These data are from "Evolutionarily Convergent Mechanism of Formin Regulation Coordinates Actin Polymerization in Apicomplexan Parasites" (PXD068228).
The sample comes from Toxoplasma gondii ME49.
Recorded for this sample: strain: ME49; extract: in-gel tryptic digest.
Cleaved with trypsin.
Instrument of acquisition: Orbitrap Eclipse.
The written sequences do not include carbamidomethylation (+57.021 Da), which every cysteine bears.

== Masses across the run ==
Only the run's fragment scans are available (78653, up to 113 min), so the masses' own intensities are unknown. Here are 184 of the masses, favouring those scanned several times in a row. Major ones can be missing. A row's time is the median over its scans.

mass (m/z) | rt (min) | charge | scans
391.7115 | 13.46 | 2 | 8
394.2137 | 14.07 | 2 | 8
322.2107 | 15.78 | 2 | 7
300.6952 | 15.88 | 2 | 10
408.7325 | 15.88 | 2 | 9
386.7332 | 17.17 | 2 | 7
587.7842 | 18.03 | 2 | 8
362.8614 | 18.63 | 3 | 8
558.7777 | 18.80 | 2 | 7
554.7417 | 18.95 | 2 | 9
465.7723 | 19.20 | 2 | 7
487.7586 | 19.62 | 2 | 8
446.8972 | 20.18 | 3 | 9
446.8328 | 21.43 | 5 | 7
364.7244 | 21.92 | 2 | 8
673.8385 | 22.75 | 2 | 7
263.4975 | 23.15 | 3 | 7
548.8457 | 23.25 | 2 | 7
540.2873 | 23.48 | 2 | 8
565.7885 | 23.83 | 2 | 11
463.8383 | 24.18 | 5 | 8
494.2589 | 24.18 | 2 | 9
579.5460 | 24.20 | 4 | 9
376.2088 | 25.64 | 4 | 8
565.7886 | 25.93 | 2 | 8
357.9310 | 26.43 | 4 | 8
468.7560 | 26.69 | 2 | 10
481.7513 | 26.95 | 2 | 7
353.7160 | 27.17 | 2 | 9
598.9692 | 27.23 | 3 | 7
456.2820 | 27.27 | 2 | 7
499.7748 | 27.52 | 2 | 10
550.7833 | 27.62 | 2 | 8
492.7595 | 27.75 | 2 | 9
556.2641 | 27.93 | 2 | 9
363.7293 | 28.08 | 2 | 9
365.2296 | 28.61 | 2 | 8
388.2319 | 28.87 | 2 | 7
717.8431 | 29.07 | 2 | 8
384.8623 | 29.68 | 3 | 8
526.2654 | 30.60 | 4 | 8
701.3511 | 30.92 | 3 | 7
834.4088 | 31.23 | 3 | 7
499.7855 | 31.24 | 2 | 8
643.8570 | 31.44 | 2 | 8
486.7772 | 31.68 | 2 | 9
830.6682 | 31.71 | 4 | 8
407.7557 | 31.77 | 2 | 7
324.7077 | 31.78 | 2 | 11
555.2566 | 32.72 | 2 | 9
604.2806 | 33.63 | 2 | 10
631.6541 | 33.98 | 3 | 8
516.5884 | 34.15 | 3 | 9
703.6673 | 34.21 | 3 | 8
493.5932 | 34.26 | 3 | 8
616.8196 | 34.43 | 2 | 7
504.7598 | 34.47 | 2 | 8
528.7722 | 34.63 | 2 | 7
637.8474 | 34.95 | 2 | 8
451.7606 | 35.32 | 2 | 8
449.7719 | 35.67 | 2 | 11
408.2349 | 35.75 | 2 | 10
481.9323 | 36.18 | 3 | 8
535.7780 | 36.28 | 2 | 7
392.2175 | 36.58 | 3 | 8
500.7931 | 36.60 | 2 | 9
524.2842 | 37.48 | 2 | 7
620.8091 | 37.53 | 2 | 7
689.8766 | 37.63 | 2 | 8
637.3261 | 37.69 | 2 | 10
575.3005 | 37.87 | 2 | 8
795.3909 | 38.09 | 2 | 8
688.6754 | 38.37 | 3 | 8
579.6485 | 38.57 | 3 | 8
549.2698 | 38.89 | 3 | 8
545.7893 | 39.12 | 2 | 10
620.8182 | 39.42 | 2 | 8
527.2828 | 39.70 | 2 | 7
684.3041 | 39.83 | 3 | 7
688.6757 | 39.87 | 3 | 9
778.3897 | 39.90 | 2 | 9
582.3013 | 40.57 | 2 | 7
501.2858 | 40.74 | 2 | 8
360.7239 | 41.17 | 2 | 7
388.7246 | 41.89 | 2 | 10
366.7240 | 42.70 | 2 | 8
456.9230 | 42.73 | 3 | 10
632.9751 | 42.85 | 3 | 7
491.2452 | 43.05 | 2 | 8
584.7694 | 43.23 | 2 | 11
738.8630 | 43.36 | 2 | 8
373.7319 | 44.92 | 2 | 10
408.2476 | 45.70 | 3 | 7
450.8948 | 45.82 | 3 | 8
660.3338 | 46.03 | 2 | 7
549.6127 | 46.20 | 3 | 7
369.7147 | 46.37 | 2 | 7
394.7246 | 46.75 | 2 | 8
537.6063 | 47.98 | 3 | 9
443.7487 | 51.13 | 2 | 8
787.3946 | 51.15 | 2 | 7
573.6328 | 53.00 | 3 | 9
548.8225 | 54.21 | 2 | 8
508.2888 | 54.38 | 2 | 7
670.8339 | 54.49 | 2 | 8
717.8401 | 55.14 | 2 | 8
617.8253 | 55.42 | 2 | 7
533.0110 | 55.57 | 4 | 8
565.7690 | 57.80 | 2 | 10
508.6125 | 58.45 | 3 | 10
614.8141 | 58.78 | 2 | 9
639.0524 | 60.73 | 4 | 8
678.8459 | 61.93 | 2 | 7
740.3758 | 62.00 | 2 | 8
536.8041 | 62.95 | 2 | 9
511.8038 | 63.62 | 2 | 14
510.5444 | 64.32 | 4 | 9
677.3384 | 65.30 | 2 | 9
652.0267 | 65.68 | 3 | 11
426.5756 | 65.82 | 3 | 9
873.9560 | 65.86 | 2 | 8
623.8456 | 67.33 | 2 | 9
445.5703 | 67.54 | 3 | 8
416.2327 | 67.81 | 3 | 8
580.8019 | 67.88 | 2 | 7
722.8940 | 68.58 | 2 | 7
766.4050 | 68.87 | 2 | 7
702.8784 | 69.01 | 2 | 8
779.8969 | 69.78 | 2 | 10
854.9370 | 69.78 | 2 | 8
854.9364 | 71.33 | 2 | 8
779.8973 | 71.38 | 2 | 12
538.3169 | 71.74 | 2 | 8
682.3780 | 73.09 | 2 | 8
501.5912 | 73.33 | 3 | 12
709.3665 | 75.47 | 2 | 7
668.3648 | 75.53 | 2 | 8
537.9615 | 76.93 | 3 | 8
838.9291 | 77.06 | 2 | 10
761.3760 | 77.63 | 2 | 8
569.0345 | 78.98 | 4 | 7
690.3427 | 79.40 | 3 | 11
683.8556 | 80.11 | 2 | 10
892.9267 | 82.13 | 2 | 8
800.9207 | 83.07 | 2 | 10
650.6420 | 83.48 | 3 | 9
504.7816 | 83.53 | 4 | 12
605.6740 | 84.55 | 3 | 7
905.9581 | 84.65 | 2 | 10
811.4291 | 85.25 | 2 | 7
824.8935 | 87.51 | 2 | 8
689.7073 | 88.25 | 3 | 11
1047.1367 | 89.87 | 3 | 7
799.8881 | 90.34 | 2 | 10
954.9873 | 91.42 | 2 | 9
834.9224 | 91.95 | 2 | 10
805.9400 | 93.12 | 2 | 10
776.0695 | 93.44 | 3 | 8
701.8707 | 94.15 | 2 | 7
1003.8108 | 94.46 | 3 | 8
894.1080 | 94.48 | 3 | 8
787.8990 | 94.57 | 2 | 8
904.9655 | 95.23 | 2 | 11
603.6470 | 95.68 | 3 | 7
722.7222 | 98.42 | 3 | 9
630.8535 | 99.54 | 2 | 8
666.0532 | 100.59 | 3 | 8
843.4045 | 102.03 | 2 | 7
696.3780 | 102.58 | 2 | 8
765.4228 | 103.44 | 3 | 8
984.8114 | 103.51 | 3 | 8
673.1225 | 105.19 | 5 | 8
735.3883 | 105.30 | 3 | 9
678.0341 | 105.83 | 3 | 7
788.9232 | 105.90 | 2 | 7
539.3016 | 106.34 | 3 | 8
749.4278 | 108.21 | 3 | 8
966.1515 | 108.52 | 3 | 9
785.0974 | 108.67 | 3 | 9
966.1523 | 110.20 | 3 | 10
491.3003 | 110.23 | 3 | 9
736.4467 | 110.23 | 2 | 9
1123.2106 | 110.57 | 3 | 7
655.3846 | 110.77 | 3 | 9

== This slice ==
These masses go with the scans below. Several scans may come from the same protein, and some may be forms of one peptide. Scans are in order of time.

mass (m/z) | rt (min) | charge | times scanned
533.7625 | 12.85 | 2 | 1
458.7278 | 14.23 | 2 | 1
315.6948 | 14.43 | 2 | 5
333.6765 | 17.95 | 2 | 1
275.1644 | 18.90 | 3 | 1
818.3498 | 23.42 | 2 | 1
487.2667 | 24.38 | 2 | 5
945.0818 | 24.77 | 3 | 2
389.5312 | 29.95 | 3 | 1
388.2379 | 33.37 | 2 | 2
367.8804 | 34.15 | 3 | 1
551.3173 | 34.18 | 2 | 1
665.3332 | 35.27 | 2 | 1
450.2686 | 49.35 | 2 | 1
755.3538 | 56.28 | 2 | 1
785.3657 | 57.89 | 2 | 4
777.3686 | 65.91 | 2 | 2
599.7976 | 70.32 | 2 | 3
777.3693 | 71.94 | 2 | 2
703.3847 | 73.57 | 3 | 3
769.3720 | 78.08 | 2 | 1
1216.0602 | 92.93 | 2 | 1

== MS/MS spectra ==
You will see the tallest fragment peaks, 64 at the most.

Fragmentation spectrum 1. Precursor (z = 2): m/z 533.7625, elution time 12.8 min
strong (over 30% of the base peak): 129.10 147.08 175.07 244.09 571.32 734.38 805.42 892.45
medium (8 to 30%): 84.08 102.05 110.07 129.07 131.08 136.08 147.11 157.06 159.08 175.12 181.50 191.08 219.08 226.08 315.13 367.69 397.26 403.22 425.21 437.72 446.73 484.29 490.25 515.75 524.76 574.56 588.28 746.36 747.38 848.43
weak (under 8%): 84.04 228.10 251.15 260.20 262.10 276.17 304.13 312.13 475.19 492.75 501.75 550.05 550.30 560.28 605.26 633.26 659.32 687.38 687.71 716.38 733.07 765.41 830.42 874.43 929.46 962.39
Rank 1: SSSAYSSHLK
How sure: 99%
Fragment matches:
Imm-K-NH3: 84.08
Imm-H: 110.07
y1-H2O: 129.10
internal SA-CO: 131.08
Imm-Y: 136.08
a2: 147.08
y1: 147.11
b2-H2O: 157.06
internal SA: 159.08
b2: 175.07
b3-H2O: 244.09
internal HL: 251.15
y2: 260.20
b3: 262.10
internal SSH: 312.13
b4-H2O: 315.13
y6 2+: 367.69
y3: 397.26
y7 2+: 403.22
internal SSHL: 425.21
y8-H2O 2+: 437.72
y8 2+: 446.73
internal YSSH: 475.19
y4: 484.29
y9 2+: 490.25
p-H2O 2+: 524.76
y5: 571.32
y6: 734.38
y7: 805.42
y8-H2O: 874.43
y8: 892.45

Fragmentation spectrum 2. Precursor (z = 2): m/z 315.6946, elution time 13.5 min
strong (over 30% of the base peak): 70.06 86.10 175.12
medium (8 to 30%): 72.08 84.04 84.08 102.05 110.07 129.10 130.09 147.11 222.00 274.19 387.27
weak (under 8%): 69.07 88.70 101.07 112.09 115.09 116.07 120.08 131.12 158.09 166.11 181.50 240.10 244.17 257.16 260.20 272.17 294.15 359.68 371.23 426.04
Rank 1: unknown

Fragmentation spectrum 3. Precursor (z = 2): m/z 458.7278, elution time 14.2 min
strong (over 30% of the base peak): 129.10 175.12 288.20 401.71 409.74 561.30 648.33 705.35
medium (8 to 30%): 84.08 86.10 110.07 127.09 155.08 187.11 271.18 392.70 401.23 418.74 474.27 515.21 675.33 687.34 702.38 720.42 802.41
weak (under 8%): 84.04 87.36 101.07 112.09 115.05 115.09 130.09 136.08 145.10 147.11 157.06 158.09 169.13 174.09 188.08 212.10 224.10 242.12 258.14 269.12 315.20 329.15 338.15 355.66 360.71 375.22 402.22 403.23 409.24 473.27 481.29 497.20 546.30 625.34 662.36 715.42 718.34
Rank 1: GGPGSSADLR
How sure: 99%
Fragment matches:
Imm-L/I: 86.10
Imm-R-NH3: 112.09
b2: 115.05
internal GP-CO: 127.09
internal GP: 155.08
y1-NH3: 158.09
y1: 175.12
b3: 212.10
internal PGS-H2O: 224.10
internal PGS: 242.12
b4: 269.12
y2-NH3: 271.18
y2: 288.20
internal PGSS: 329.15
b5-H2O: 338.15
y8-H2O 2+: 392.70
y8 2+: 401.71
y3: 403.23
y4: 474.27
internal PGSSAD: 515.21
y5: 561.30
y6: 648.33
y7-H2O: 687.34
y7: 705.35
y8: 802.41

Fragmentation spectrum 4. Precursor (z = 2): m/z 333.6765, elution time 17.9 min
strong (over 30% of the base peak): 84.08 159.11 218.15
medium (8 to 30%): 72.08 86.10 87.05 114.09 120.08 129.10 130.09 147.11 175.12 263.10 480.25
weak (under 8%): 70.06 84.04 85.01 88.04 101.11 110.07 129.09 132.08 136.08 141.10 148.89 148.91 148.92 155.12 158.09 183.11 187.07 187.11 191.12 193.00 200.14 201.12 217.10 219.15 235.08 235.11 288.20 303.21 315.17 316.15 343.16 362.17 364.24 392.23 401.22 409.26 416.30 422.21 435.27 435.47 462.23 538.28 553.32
Rank 1: no reliable match

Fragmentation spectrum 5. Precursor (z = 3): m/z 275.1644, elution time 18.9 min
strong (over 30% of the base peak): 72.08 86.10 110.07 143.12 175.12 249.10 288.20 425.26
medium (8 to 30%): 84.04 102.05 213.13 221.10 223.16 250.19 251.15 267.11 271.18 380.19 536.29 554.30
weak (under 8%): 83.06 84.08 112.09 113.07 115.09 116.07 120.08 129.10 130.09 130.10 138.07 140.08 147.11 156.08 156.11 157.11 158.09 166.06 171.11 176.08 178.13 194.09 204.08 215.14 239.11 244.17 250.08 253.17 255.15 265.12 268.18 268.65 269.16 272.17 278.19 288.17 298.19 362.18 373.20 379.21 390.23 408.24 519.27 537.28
Rank 1: VAVEHIR
How sure: 45%
Next best: VAVEIHR 25%
The peaks leave doubt about the order of one residue pair.
Fragment matches under the best match:
Imm-V: 72.08
Imm-E-H2O: 84.04
Imm-L/I: 86.10
Imm-E: 102.05
Imm-H: 110.07
Imm-R-NH3: 112.09
a2: 143.12
y1-H2O: 157.11
y1-NH3: 158.09
b2: 171.11
y1: 175.12
y3 2+: 213.13
internal HI-CO: 223.16
internal EH-CO: 239.11
internal EH-H2O: 249.10
internal HI: 251.15
internal EH: 267.11
y4-H2O 2+: 268.65
y2-NH3: 271.18
y2: 288.20
internal EHI-H2O: 362.18
internal EHI: 380.19
y3-NH3: 408.24
y3: 425.26
y4-H2O: 536.29
y4-NH3: 537.28
y4: 554.30

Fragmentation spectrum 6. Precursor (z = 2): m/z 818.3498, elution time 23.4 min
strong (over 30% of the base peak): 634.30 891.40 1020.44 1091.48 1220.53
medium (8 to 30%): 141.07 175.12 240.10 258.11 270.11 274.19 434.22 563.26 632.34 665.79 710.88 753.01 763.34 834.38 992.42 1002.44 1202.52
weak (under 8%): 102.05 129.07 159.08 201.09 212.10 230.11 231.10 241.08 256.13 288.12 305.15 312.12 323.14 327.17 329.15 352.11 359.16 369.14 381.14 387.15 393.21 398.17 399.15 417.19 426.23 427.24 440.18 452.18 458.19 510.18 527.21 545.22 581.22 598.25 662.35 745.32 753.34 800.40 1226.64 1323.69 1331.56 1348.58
Rank 1: GTEQEAEGAEAECVR
How sure: 99%
Fragment matches:
Imm-E: 102.05
internal GA: 129.07
b2-H2O: 141.07
b2: 159.08
y1: 175.12
internal EA: 201.09
internal EQ-CO: 230.11
internal TE: 231.10
internal EQ-H2O: 240.10
internal EQ: 258.11
b3-H2O: 270.11
y2: 274.19
b3: 288.12
internal QEA: 329.15
internal TEQ: 359.16
internal EQE-H2O: 369.14
internal EQE: 387.15
b4-H2O: 398.17
b4-NH3: 399.15
y3-NH3: 417.19
y3: 434.22
internal EQEA: 458.19
b5-H2O: 527.21
b5: 545.22
y4: 563.26
b6-H2O: 598.25
y5: 634.30
y12-H2O 2+: 665.79
y6: 763.34
y7: 834.38
y8: 891.40
y9: 1020.44
y10: 1091.48
y11-H2O: 1202.52
y11: 1220.53
y12-NH3: 1331.56
y12: 1348.58

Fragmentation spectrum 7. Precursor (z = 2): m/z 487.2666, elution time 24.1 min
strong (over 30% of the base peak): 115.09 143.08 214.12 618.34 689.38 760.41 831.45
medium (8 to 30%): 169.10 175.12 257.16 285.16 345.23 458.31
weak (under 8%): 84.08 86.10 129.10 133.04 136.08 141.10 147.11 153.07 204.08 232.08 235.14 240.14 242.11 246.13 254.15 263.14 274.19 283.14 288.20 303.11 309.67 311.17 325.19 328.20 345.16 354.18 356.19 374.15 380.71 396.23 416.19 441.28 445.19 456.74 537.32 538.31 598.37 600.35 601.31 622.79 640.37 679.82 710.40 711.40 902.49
Rank 1: AAAAALVCAR
How sure: 70%
Fragment matches:
Imm-L/I: 86.10
a2: 115.09
Imm-C(cam): 133.04
b2: 143.08
y1: 175.12
internal CA-CO: 204.08
b3: 214.12
internal CA: 232.08
a4: 257.16
b4: 285.16
y5 2+: 309.67
a5: 328.20
b5: 356.19
y7 2+: 380.71
y5-NH3: 601.31
y5: 618.34
y6: 689.38
y7: 760.41
y8: 831.45
y9: 902.49

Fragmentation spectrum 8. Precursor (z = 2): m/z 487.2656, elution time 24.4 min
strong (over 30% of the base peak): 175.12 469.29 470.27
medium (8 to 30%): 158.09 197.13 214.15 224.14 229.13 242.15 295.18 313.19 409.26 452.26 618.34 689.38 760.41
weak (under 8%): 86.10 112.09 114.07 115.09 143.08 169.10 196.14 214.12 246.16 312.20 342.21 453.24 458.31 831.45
Rank 1: AAAALAVCAR
How sure: 98%
Fragment matches:
Imm-L/I: 86.10
Imm-R-NH3: 112.09
a2: 115.09
b2: 143.08
y1-NH3: 158.09
y1: 175.12
b3: 214.12
y2-NH3: 229.13
y2: 246.16
y6: 689.38
y7: 760.41
y8: 831.45

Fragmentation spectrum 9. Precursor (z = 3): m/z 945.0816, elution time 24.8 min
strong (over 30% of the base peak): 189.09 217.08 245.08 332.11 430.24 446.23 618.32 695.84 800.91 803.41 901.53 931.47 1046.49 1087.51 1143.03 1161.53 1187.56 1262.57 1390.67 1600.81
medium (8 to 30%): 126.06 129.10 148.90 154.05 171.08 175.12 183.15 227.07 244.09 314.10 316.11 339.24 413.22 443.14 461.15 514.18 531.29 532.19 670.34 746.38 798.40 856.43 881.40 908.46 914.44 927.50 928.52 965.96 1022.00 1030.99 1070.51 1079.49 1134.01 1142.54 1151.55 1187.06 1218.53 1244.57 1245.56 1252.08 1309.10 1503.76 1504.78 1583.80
Rank 1: SEDEAQNEDSQPLKTDDQGQSTPASR
How sure: 99%
Fragment matches:
y1: 175.12
a2: 189.09
b2: 217.08
internal ED-H2O: 227.07
internal NE: 244.09
internal ED: 245.08
b3-H2O: 314.10
internal DEA: 316.11
b3: 332.11
internal PLK: 339.24
y4-NH3: 413.22
y4: 430.24
b4-H2O: 443.14
b4: 461.15
b5-H2O: 514.18
y5: 531.29
b5: 532.19
y6: 618.32
internal PLKTDD: 670.34
y13 2+: 695.84
y7: 746.38
y15 2+: 800.91
y8: 803.41
y16-NH3 2+: 856.43
y17 2+: 908.46
y9-NH3: 914.44
y9: 931.47
y18 2+: 965.96
y10: 1046.49
y20 2+: 1087.51
y21-H2O 2+: 1142.54
y21-NH3 2+: 1143.03
y21 2+: 1151.55
y11: 1161.53
y22 2+: 1187.06
y22 2+ iso1: 1187.56
y12-H2O: 1244.57
y12-NH3: 1245.56
y12: 1262.57
y24 2+: 1309.10
y13: 1390.67
y14: 1503.76
y15: 1600.81

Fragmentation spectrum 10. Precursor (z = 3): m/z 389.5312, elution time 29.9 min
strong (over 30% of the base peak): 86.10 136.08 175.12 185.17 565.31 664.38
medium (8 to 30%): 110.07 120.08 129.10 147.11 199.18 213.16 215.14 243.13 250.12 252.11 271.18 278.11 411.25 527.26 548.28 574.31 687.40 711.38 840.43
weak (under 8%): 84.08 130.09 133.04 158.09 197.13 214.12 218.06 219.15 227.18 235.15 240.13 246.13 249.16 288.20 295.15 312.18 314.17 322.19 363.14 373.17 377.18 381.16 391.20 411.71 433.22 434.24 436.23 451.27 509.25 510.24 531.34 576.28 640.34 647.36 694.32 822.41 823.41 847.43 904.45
Rank 1: VYGCLYVHR
How sure: 99%
Fragment matches:
Imm-L/I: 86.10
Imm-H: 110.07
Imm-C(cam): 133.04
Imm-Y: 136.08
y1-NH3: 158.09
y1: 175.12
a2: 235.15
y2-NH3: 295.15
y2: 312.18
y3: 411.25
y4: 574.31
y5: 687.40
y6: 847.43
y7: 904.45
Likely interfering peptide: VLIEAIHNEK (3+, m/z 389.22): y1 147.11, b2 213.16, y4 527.26, y5 640.34, y6 711.38, y7 840.43

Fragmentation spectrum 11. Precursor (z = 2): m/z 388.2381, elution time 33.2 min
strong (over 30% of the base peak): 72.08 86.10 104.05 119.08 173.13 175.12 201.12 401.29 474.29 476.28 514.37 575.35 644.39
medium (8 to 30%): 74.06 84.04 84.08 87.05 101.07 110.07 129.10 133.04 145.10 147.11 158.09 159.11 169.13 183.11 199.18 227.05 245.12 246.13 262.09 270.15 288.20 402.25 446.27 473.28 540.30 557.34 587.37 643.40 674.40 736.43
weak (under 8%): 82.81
Rank 1: SLVTLSR
How sure: 50%
Next best: SLSSLLR 10%
The evidence is split between these peptides.
Fragment matches under the best match:
Imm-V: 72.08
Imm-T: 74.06
Imm-L/I: 86.10
y1-NH3: 158.09
a2: 173.13
y1: 175.12
b2-H2O: 183.11
b2: 201.12
y2-NH3: 245.12
y4: 476.28
y5-H2O: 557.34
y5: 575.35

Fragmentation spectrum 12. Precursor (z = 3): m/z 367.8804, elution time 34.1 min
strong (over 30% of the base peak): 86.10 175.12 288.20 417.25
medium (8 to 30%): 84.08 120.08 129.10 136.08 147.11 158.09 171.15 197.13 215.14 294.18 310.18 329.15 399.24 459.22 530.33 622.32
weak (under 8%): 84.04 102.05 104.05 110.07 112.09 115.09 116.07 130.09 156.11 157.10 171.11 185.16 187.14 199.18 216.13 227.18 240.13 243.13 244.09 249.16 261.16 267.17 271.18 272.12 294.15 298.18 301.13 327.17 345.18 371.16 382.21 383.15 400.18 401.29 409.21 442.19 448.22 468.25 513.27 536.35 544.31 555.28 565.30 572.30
Rank 1: SKENLLEIR
How sure: 98%
Fragment matches:
Imm-E-H2O: 84.04
Imm-K-NH3: 84.08
Imm-L/I: 86.10
Imm-E: 102.05
Imm-R-NH3: 112.09
y1-NH3: 158.09
y1: 175.12
internal LL-CO: 199.18
internal LE-CO: 215.14
b2: 216.13
internal LL: 227.18
internal LE: 243.13
internal EN: 244.09
y2-NH3: 271.18
y2: 288.20
b3-H2O: 327.17
b3: 345.18
y3-H2O: 399.24
y3: 417.25
b4-NH3: 442.19
b4: 459.22
y4: 530.33
a5: 544.31
b5-NH3: 555.28
b5: 572.30

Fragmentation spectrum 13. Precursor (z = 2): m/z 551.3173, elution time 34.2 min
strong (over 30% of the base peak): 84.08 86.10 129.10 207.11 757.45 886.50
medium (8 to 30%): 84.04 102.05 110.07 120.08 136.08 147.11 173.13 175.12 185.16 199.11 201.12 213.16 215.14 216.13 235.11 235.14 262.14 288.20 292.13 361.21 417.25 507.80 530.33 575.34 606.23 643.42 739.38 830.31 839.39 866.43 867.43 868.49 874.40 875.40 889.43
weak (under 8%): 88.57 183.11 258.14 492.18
The same neutral mass as scan 12, at another charge and at about the same time. Shared peaks include that scan's b2, y1, y2, y3 and y4.
Rank 1: SKENLLEIR
How sure: 99%
Fragment matches:
Imm-E-H2O: 84.04
Imm-K-NH3: 84.08
Imm-L/I: 86.10
Imm-E: 102.05
y1: 175.12
b2-NH3: 199.11
b2: 216.13
y2: 288.20
y3: 417.25
y8 2+: 507.80
y4: 530.33
y5: 643.42
y6: 757.45
y7-H2O: 868.49
y7: 886.50

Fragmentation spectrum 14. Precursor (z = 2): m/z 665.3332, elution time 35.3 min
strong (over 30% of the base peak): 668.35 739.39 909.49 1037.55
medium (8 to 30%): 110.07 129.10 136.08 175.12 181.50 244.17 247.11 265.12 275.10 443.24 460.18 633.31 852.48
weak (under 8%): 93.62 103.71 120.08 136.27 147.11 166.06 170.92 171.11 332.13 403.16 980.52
Rank 1: EYGAGLAPQGPGGR
How sure: 99%
Fragment matches:
Imm-Y: 136.08
internal GL: 171.11
y1: 175.12
a2: 265.12
b2-H2O: 275.10
b3-H2O: 332.13
b4-H2O: 403.16
y5: 443.24
b5-H2O: 460.18
y7: 668.35
y8: 739.39
y9: 852.48
y10: 909.49
y11: 980.52
y12: 1037.55

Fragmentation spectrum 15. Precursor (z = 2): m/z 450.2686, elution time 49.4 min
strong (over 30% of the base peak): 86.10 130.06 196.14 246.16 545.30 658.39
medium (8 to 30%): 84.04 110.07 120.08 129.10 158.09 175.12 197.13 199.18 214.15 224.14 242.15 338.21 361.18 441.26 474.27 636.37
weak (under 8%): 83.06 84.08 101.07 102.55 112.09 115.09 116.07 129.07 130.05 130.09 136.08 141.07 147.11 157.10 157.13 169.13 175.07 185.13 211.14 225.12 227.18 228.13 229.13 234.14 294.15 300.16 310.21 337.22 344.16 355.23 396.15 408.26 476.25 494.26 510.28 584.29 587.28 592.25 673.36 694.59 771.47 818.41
Rank 1: QLLALDAR
How sure: 99%
Fragment matches:
Imm-Q-NH3: 84.04
Imm-L/I: 86.10
a1: 101.07
Imm-R-NH3: 112.09
internal LA-CO: 157.13
y1-NH3: 158.09
y1: 175.12
internal LA: 185.13
internal LL-CO: 199.18
a2: 214.15
b2-H2O: 224.14
b2-NH3: 225.12
internal LL: 227.18
y2-NH3: 229.13
b2: 242.15
y2: 246.16
internal ALD: 300.16
b3-H2O: 337.22
b3-NH3: 338.21
y3-NH3: 344.16
b3: 355.23
y3: 361.18
b4-H2O: 408.26
p-H2O 2+: 441.26
y4: 474.27
y5: 545.30
b6-H2O: 636.37
y6: 658.39
y7: 771.47

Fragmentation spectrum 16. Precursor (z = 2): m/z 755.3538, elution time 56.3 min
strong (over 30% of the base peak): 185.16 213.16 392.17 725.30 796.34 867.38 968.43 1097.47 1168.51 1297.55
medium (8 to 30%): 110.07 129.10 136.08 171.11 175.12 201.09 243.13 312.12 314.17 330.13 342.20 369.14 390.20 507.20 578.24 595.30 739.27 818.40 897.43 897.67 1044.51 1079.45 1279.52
Rank 1: VLEAETAAFADGCR
How sure: 99%
Fragment matches:
y1: 175.12
a2: 185.16
internal EA: 201.09
b2: 213.16
internal LE: 243.13
internal EAE-H2O: 312.12
internal LEA: 314.17
internal EAE: 330.13
b3: 342.20
y3: 392.17
y4: 507.20
y5: 578.24
y6: 725.30
y7: 796.34
y8: 867.38
y9: 968.43
y10-H2O: 1079.45
y10: 1097.47
y11: 1168.51
y12: 1297.55

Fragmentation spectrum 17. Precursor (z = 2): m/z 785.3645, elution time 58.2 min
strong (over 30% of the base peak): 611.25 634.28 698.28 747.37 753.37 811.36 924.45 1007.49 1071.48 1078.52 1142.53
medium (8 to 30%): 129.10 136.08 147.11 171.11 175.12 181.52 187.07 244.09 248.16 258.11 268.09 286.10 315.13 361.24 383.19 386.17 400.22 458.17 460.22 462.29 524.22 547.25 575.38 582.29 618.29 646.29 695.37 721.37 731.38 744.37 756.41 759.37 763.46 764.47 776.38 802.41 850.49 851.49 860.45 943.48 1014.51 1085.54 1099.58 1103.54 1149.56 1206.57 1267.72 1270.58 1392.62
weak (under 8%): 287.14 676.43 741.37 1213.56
Rank 1: IGEGAAM[Oxidation]LLSSSM[Oxidation]DR
How sure: 99%
Fragment matches:
b2: 171.11
y1: 175.12
internal GEG: 244.09
internal EGA: 258.11
internal GEGA: 315.13
y4-CH4SO: 460.22
y4: 524.22
y5-CH4SO: 547.25
b7-CH4SO: 582.29
y5: 611.25
y6-CH4SO: 634.28
b7: 646.29
b8-CH4SO: 695.37
y6: 698.28
a8: 731.38
b8-H2O: 741.37
y7-CH4SO: 747.37
p-CH4SO 2+: 753.37
b8: 759.37
y7: 811.36
y8-CH4SO: 860.45
y8: 924.45
y9-CH4SO: 1007.49
y9: 1071.48
y10-CH4SO: 1078.52
y10: 1142.53
y11-CH4SO: 1149.56
y12-CH4SO: 1206.57
y11: 1213.56
y12: 1270.58

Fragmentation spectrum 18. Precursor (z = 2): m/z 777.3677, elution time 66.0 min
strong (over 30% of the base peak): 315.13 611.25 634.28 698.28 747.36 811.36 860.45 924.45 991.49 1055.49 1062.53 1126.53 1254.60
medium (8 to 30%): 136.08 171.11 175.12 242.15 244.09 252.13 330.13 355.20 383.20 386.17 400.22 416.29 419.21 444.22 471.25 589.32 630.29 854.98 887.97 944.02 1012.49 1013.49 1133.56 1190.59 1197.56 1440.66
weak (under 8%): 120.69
Compared with scan 17, this peptide measures about 15.99 Da lighter. The peaks in common include that scan's b2, y1, y5, y6, y7 and y8. Shifted by that mass: scan 17's b7 to 630.29, y9 to 1055.49, y10 to 1126.53, y11 to 1197.56, y12 to 1254.60.
Rank 1: IGEGAAMLLSSSM[Oxidation]DR
How sure: 99%
Fragment matches:
b2: 171.11
y1: 175.12
internal GEG: 244.09
internal GEGA: 315.13
y5: 611.25
b7: 630.29
y6-CH4SO: 634.28
y6: 698.28
y7-CH4SO: 747.36
y7: 811.36
y8-CH4SO: 860.45
y8: 924.45
y9-CH4SO: 991.49
y9: 1055.49
y10-CH4SO: 1062.53
y10: 1126.53
y11-CH4SO: 1133.56
y12-CH4SO: 1190.59
y11: 1197.56
y12: 1254.60
y14: 1440.66

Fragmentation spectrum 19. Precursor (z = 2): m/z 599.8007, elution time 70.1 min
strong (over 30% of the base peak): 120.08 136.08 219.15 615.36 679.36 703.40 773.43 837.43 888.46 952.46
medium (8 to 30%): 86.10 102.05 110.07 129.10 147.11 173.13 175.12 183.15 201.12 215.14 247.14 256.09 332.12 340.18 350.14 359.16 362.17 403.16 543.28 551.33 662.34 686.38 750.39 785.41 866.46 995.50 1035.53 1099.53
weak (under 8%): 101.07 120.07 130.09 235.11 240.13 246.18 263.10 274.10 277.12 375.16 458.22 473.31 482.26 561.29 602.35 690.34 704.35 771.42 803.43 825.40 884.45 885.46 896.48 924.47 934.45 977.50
Rank 1: VFDSAPFLM[Oxidation]R
How sure: 99%
Fragment matches:
Imm-L/I: 86.10
Imm-F: 120.08
y1: 175.12
a2: 219.15
internal FD-CO: 235.11
b2: 247.14
internal DSA-H2O: 256.09
internal FD: 263.10
internal DSA: 274.10
internal FDS-H2O: 332.12
y5 2+: 340.18
internal FDS: 350.14
b3: 362.17
y5-CH4SO: 615.36
y5-NH3: 662.34
y5: 679.36
y6: 750.39
y7-CH4SO: 773.43
y7: 837.43
y8-CH4SO: 888.46
y8-H2O: 934.45
y8: 952.46
y9-CH4SO: 1035.53
y9: 1099.53

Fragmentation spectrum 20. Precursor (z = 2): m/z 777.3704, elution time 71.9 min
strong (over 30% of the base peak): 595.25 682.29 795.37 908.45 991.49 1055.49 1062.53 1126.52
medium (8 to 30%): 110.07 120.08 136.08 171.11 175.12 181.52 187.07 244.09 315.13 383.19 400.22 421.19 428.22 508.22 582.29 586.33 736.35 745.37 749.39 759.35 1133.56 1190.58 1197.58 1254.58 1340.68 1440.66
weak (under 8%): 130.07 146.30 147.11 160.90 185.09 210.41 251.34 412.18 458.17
Same precursor as scan 18, but 6 min later. A modification may sit on another residue here, which would move the fragments between the two sites. Shared peaks include that scan's b2, y1, y9, y10, y11, y12 and y14.
Rank 1: IGEGAAM[Oxidation]LLSSSMDR
How sure: 99%
Fragment matches:
b2: 171.11
y1: 175.12
internal GE: 187.07
internal GEG: 244.09
internal GEGA: 315.13
a5: 400.22
y3: 421.19
b5: 428.22
y4: 508.22
y5: 595.25
y6: 682.29
p-CH4SO 2+: 745.37
y7: 795.37
y8: 908.45
y9-CH4SO: 991.49
y9: 1055.49
y10-CH4SO: 1062.53
y10: 1126.52
b12: 1133.56
y11: 1197.58
y12: 1254.58
y14: 1440.66

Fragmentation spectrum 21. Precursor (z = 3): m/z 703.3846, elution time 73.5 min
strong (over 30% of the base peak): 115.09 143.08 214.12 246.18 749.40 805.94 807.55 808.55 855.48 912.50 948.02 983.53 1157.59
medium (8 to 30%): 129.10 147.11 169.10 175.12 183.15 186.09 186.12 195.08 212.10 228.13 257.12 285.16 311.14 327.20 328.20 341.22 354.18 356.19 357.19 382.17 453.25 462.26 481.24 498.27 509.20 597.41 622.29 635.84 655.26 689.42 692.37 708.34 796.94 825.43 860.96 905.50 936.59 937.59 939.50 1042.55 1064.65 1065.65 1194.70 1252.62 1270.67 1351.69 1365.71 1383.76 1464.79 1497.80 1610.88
Rank 1: AAAANVINLLDHTDKVTDVK
How sure: 99%
Fragment matches:
a2: 115.09
y1-H2O: 129.10
b2: 143.08
y1: 147.11
internal AN: 186.09
a3: 186.12
b3: 214.12
internal IN: 228.13
y2: 246.18
internal AAN: 257.12
b4: 285.16
internal NVI: 327.20
internal INL: 341.22
internal AANV: 356.19
b5-NH3: 382.17
y8 2+: 453.25
y4: 462.26
b6-NH3: 481.24
b6: 498.27
y11 2+: 635.84
y6: 689.42
y12 2+: 692.37
y13 2+: 749.40
y14-H2O 2+: 796.94
y14 2+: 805.94
y15 2+: 855.48
y8: 905.50
y16 2+: 912.50
y17-NH3 2+: 939.50
y17 2+: 948.02
y18 2+: 983.53
y9: 1042.55
y10: 1157.59
y11: 1270.67
y12: 1383.76
y13: 1497.80
y14: 1610.88

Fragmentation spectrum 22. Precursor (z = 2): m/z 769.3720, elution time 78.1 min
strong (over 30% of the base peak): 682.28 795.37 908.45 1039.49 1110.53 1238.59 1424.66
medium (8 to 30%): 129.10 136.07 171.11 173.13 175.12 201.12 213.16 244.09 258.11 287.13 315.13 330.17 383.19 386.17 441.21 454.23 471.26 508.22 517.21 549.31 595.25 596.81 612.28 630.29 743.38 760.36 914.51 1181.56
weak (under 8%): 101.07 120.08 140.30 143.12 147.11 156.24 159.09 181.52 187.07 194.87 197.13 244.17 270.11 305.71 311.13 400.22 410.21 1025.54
Compared with scan 18, the neutral mass is about 15.99 Da lighter. Shared peaks include scan 18's b2, b7 and y1. Shifted by that mass: that scan's y5 to 595.25, y6 to 682.28, y7 to 795.37, y8 to 908.45, y9 to 1039.49.
Rank 1: IGEGAAMLLSSSMDR
How sure: 99%
Fragment matches:
a2: 143.12
b2: 171.11
internal LS-CO: 173.13
y1: 175.12
internal GE: 187.07
internal LS: 201.12
internal GEG: 244.09
internal EGA: 258.11
internal GEGA: 315.13
b5-H2O: 410.21
y4: 508.22
y5: 595.25
b7-H2O: 612.28
b7: 630.29
y6: 682.28
b8: 743.38
p-H2O 2+: 760.36
y7: 795.37
y8: 908.45
y9: 1039.49
y10: 1110.53
y11: 1181.56
y12: 1238.59
y14: 1424.66

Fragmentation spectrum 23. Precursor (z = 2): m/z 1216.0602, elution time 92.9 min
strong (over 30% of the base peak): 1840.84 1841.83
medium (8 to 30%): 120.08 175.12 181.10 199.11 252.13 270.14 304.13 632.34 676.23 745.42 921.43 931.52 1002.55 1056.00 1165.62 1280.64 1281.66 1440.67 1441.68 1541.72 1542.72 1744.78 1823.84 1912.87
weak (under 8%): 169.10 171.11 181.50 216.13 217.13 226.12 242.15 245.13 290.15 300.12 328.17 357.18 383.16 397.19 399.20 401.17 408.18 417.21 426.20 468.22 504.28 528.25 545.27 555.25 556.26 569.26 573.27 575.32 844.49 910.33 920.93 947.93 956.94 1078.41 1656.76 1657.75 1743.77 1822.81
Rank 1: SSFPTAPSDTCDYASVLGATLDR
How sure: 99%
Fragment matches:
Imm-F: 120.08
internal AP: 169.10
internal LG: 171.11
y1: 175.12
internal PT-H2O: 181.10
internal PT: 199.11
internal FP-CO: 217.13
internal LGA: 242.15
internal FP: 245.13
internal PTA-H2O: 252.13
internal PTA: 270.14
y2: 290.15
internal PSD: 300.12
b3-H2O: 304.13
internal TAPS: 357.18
internal PSDT: 401.17
internal FPTA: 417.21
y4: 504.28
internal PTAPSD: 569.26
b6-H2O: 573.27
y5: 575.32
y6: 632.34
internal PSDTCD: 676.23
y7: 745.42
y8: 844.49
y17 2+: 920.93
y9: 931.52
y18-NH3 2+: 947.93
y10: 1002.55
y11: 1165.62
y12: 1280.64
y13: 1440.67
y13 iso1: 1441.68
y14: 1541.72
y14 iso1: 1542.72
y15: 1656.76
y16: 1743.77
y17-H2O: 1822.81
y17-NH3: 1823.84
y17: 1840.84

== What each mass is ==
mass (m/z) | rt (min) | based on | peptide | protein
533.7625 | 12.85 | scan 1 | SSSAYSSHLK | PLU-1 family protein (A0A7J6KE32)
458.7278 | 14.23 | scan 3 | GGPGSSADLR | PLU-1 family protein (A0A7J6KE32)
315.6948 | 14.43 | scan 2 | unknown | -
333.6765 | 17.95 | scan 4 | unknown | -
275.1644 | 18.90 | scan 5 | VAVEHIR (only a guess) | -
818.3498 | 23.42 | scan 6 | GTEQEAEGAEAECVR | PLU-1 family protein (A0A7J6KE32)
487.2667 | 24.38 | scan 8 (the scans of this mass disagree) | AAAALAVCAR | Phosphatidylinositol 3- and 4-kinase (A0A7J6KAP9)
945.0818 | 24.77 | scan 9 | SEDEAQNEDSQPLKTDDQGQSTPASR | PLU-1 family protein (A0A7J6KE32)
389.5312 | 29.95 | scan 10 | VYGCLYVHR | PLU-1 family protein (A0A7J6KE32)
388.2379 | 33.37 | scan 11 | SLVTLSR (only a guess) | Uncharacterized protein (S8GRI2), if the peptide is right
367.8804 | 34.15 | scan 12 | SKENLLEIR | PLU-1 family protein (A0A7J6KE32)
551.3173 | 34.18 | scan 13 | SKENLLEIR | PLU-1 family protein (A0A7J6KE32)
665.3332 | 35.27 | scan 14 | EYGAGLAPQGPGGR | PLU-1 family protein (A0A7J6KE32)
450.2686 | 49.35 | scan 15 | QLLALDAR | PLU-1 family protein (A0A7J6KE32)
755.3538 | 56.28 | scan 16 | VLEAETAAFADGCR | PLU-1 family protein (A0A7J6KE32)
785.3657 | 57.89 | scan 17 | IGEGAAM[Oxidation]LLSSSM[Oxidation]DR | Pre-mRNA-processing factor 19 (A0A125YIX7)
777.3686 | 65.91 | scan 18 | IGEGAAMLLSSSM[Oxidation]DR | Pre-mRNA-processing factor 19 (A0A125YIX7)
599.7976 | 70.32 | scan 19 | VFDSAPFLM[Oxidation]R | PLU-1 family protein (A0A7J6KE32)
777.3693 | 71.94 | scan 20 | IGEGAAM[Oxidation]LLSSSMDR | Pre-mRNA-processing factor 19 (A0A125YIX7)
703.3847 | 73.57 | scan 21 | AAAANVINLLDHTDKVTDVK | Pre-mRNA-processing factor 19 (A0A125YIX7)
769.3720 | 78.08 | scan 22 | IGEGAAMLLSSSMDR | Pre-mRNA-processing factor 19 (A0A125YIX7)
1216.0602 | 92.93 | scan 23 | SSFPTAPSDTCDYASVLGATLDR | PLU-1 family protein (A0A7J6KE32)

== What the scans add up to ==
- Scans 1, 3, 6, 9, 10, 12, 13, 14, 15, 16, 19 and 23: 11 peptides of PLU-1 family protein (TGRH88_004610, A0A7J6KE32). These scans cover residues 98-105, 114-128, 222-247, 376-385, 475-484, 505-518, 532-540, 610-632, 718-727 and 730-752 of its 8088 residues.
- Scans 17, 18, 20, 21 and 22: 2 peptides of Pre-mRNA-processing factor 19 (TGME49_320210, A0A125YIX7). These scans cover residues 468-502 of its 515 residues.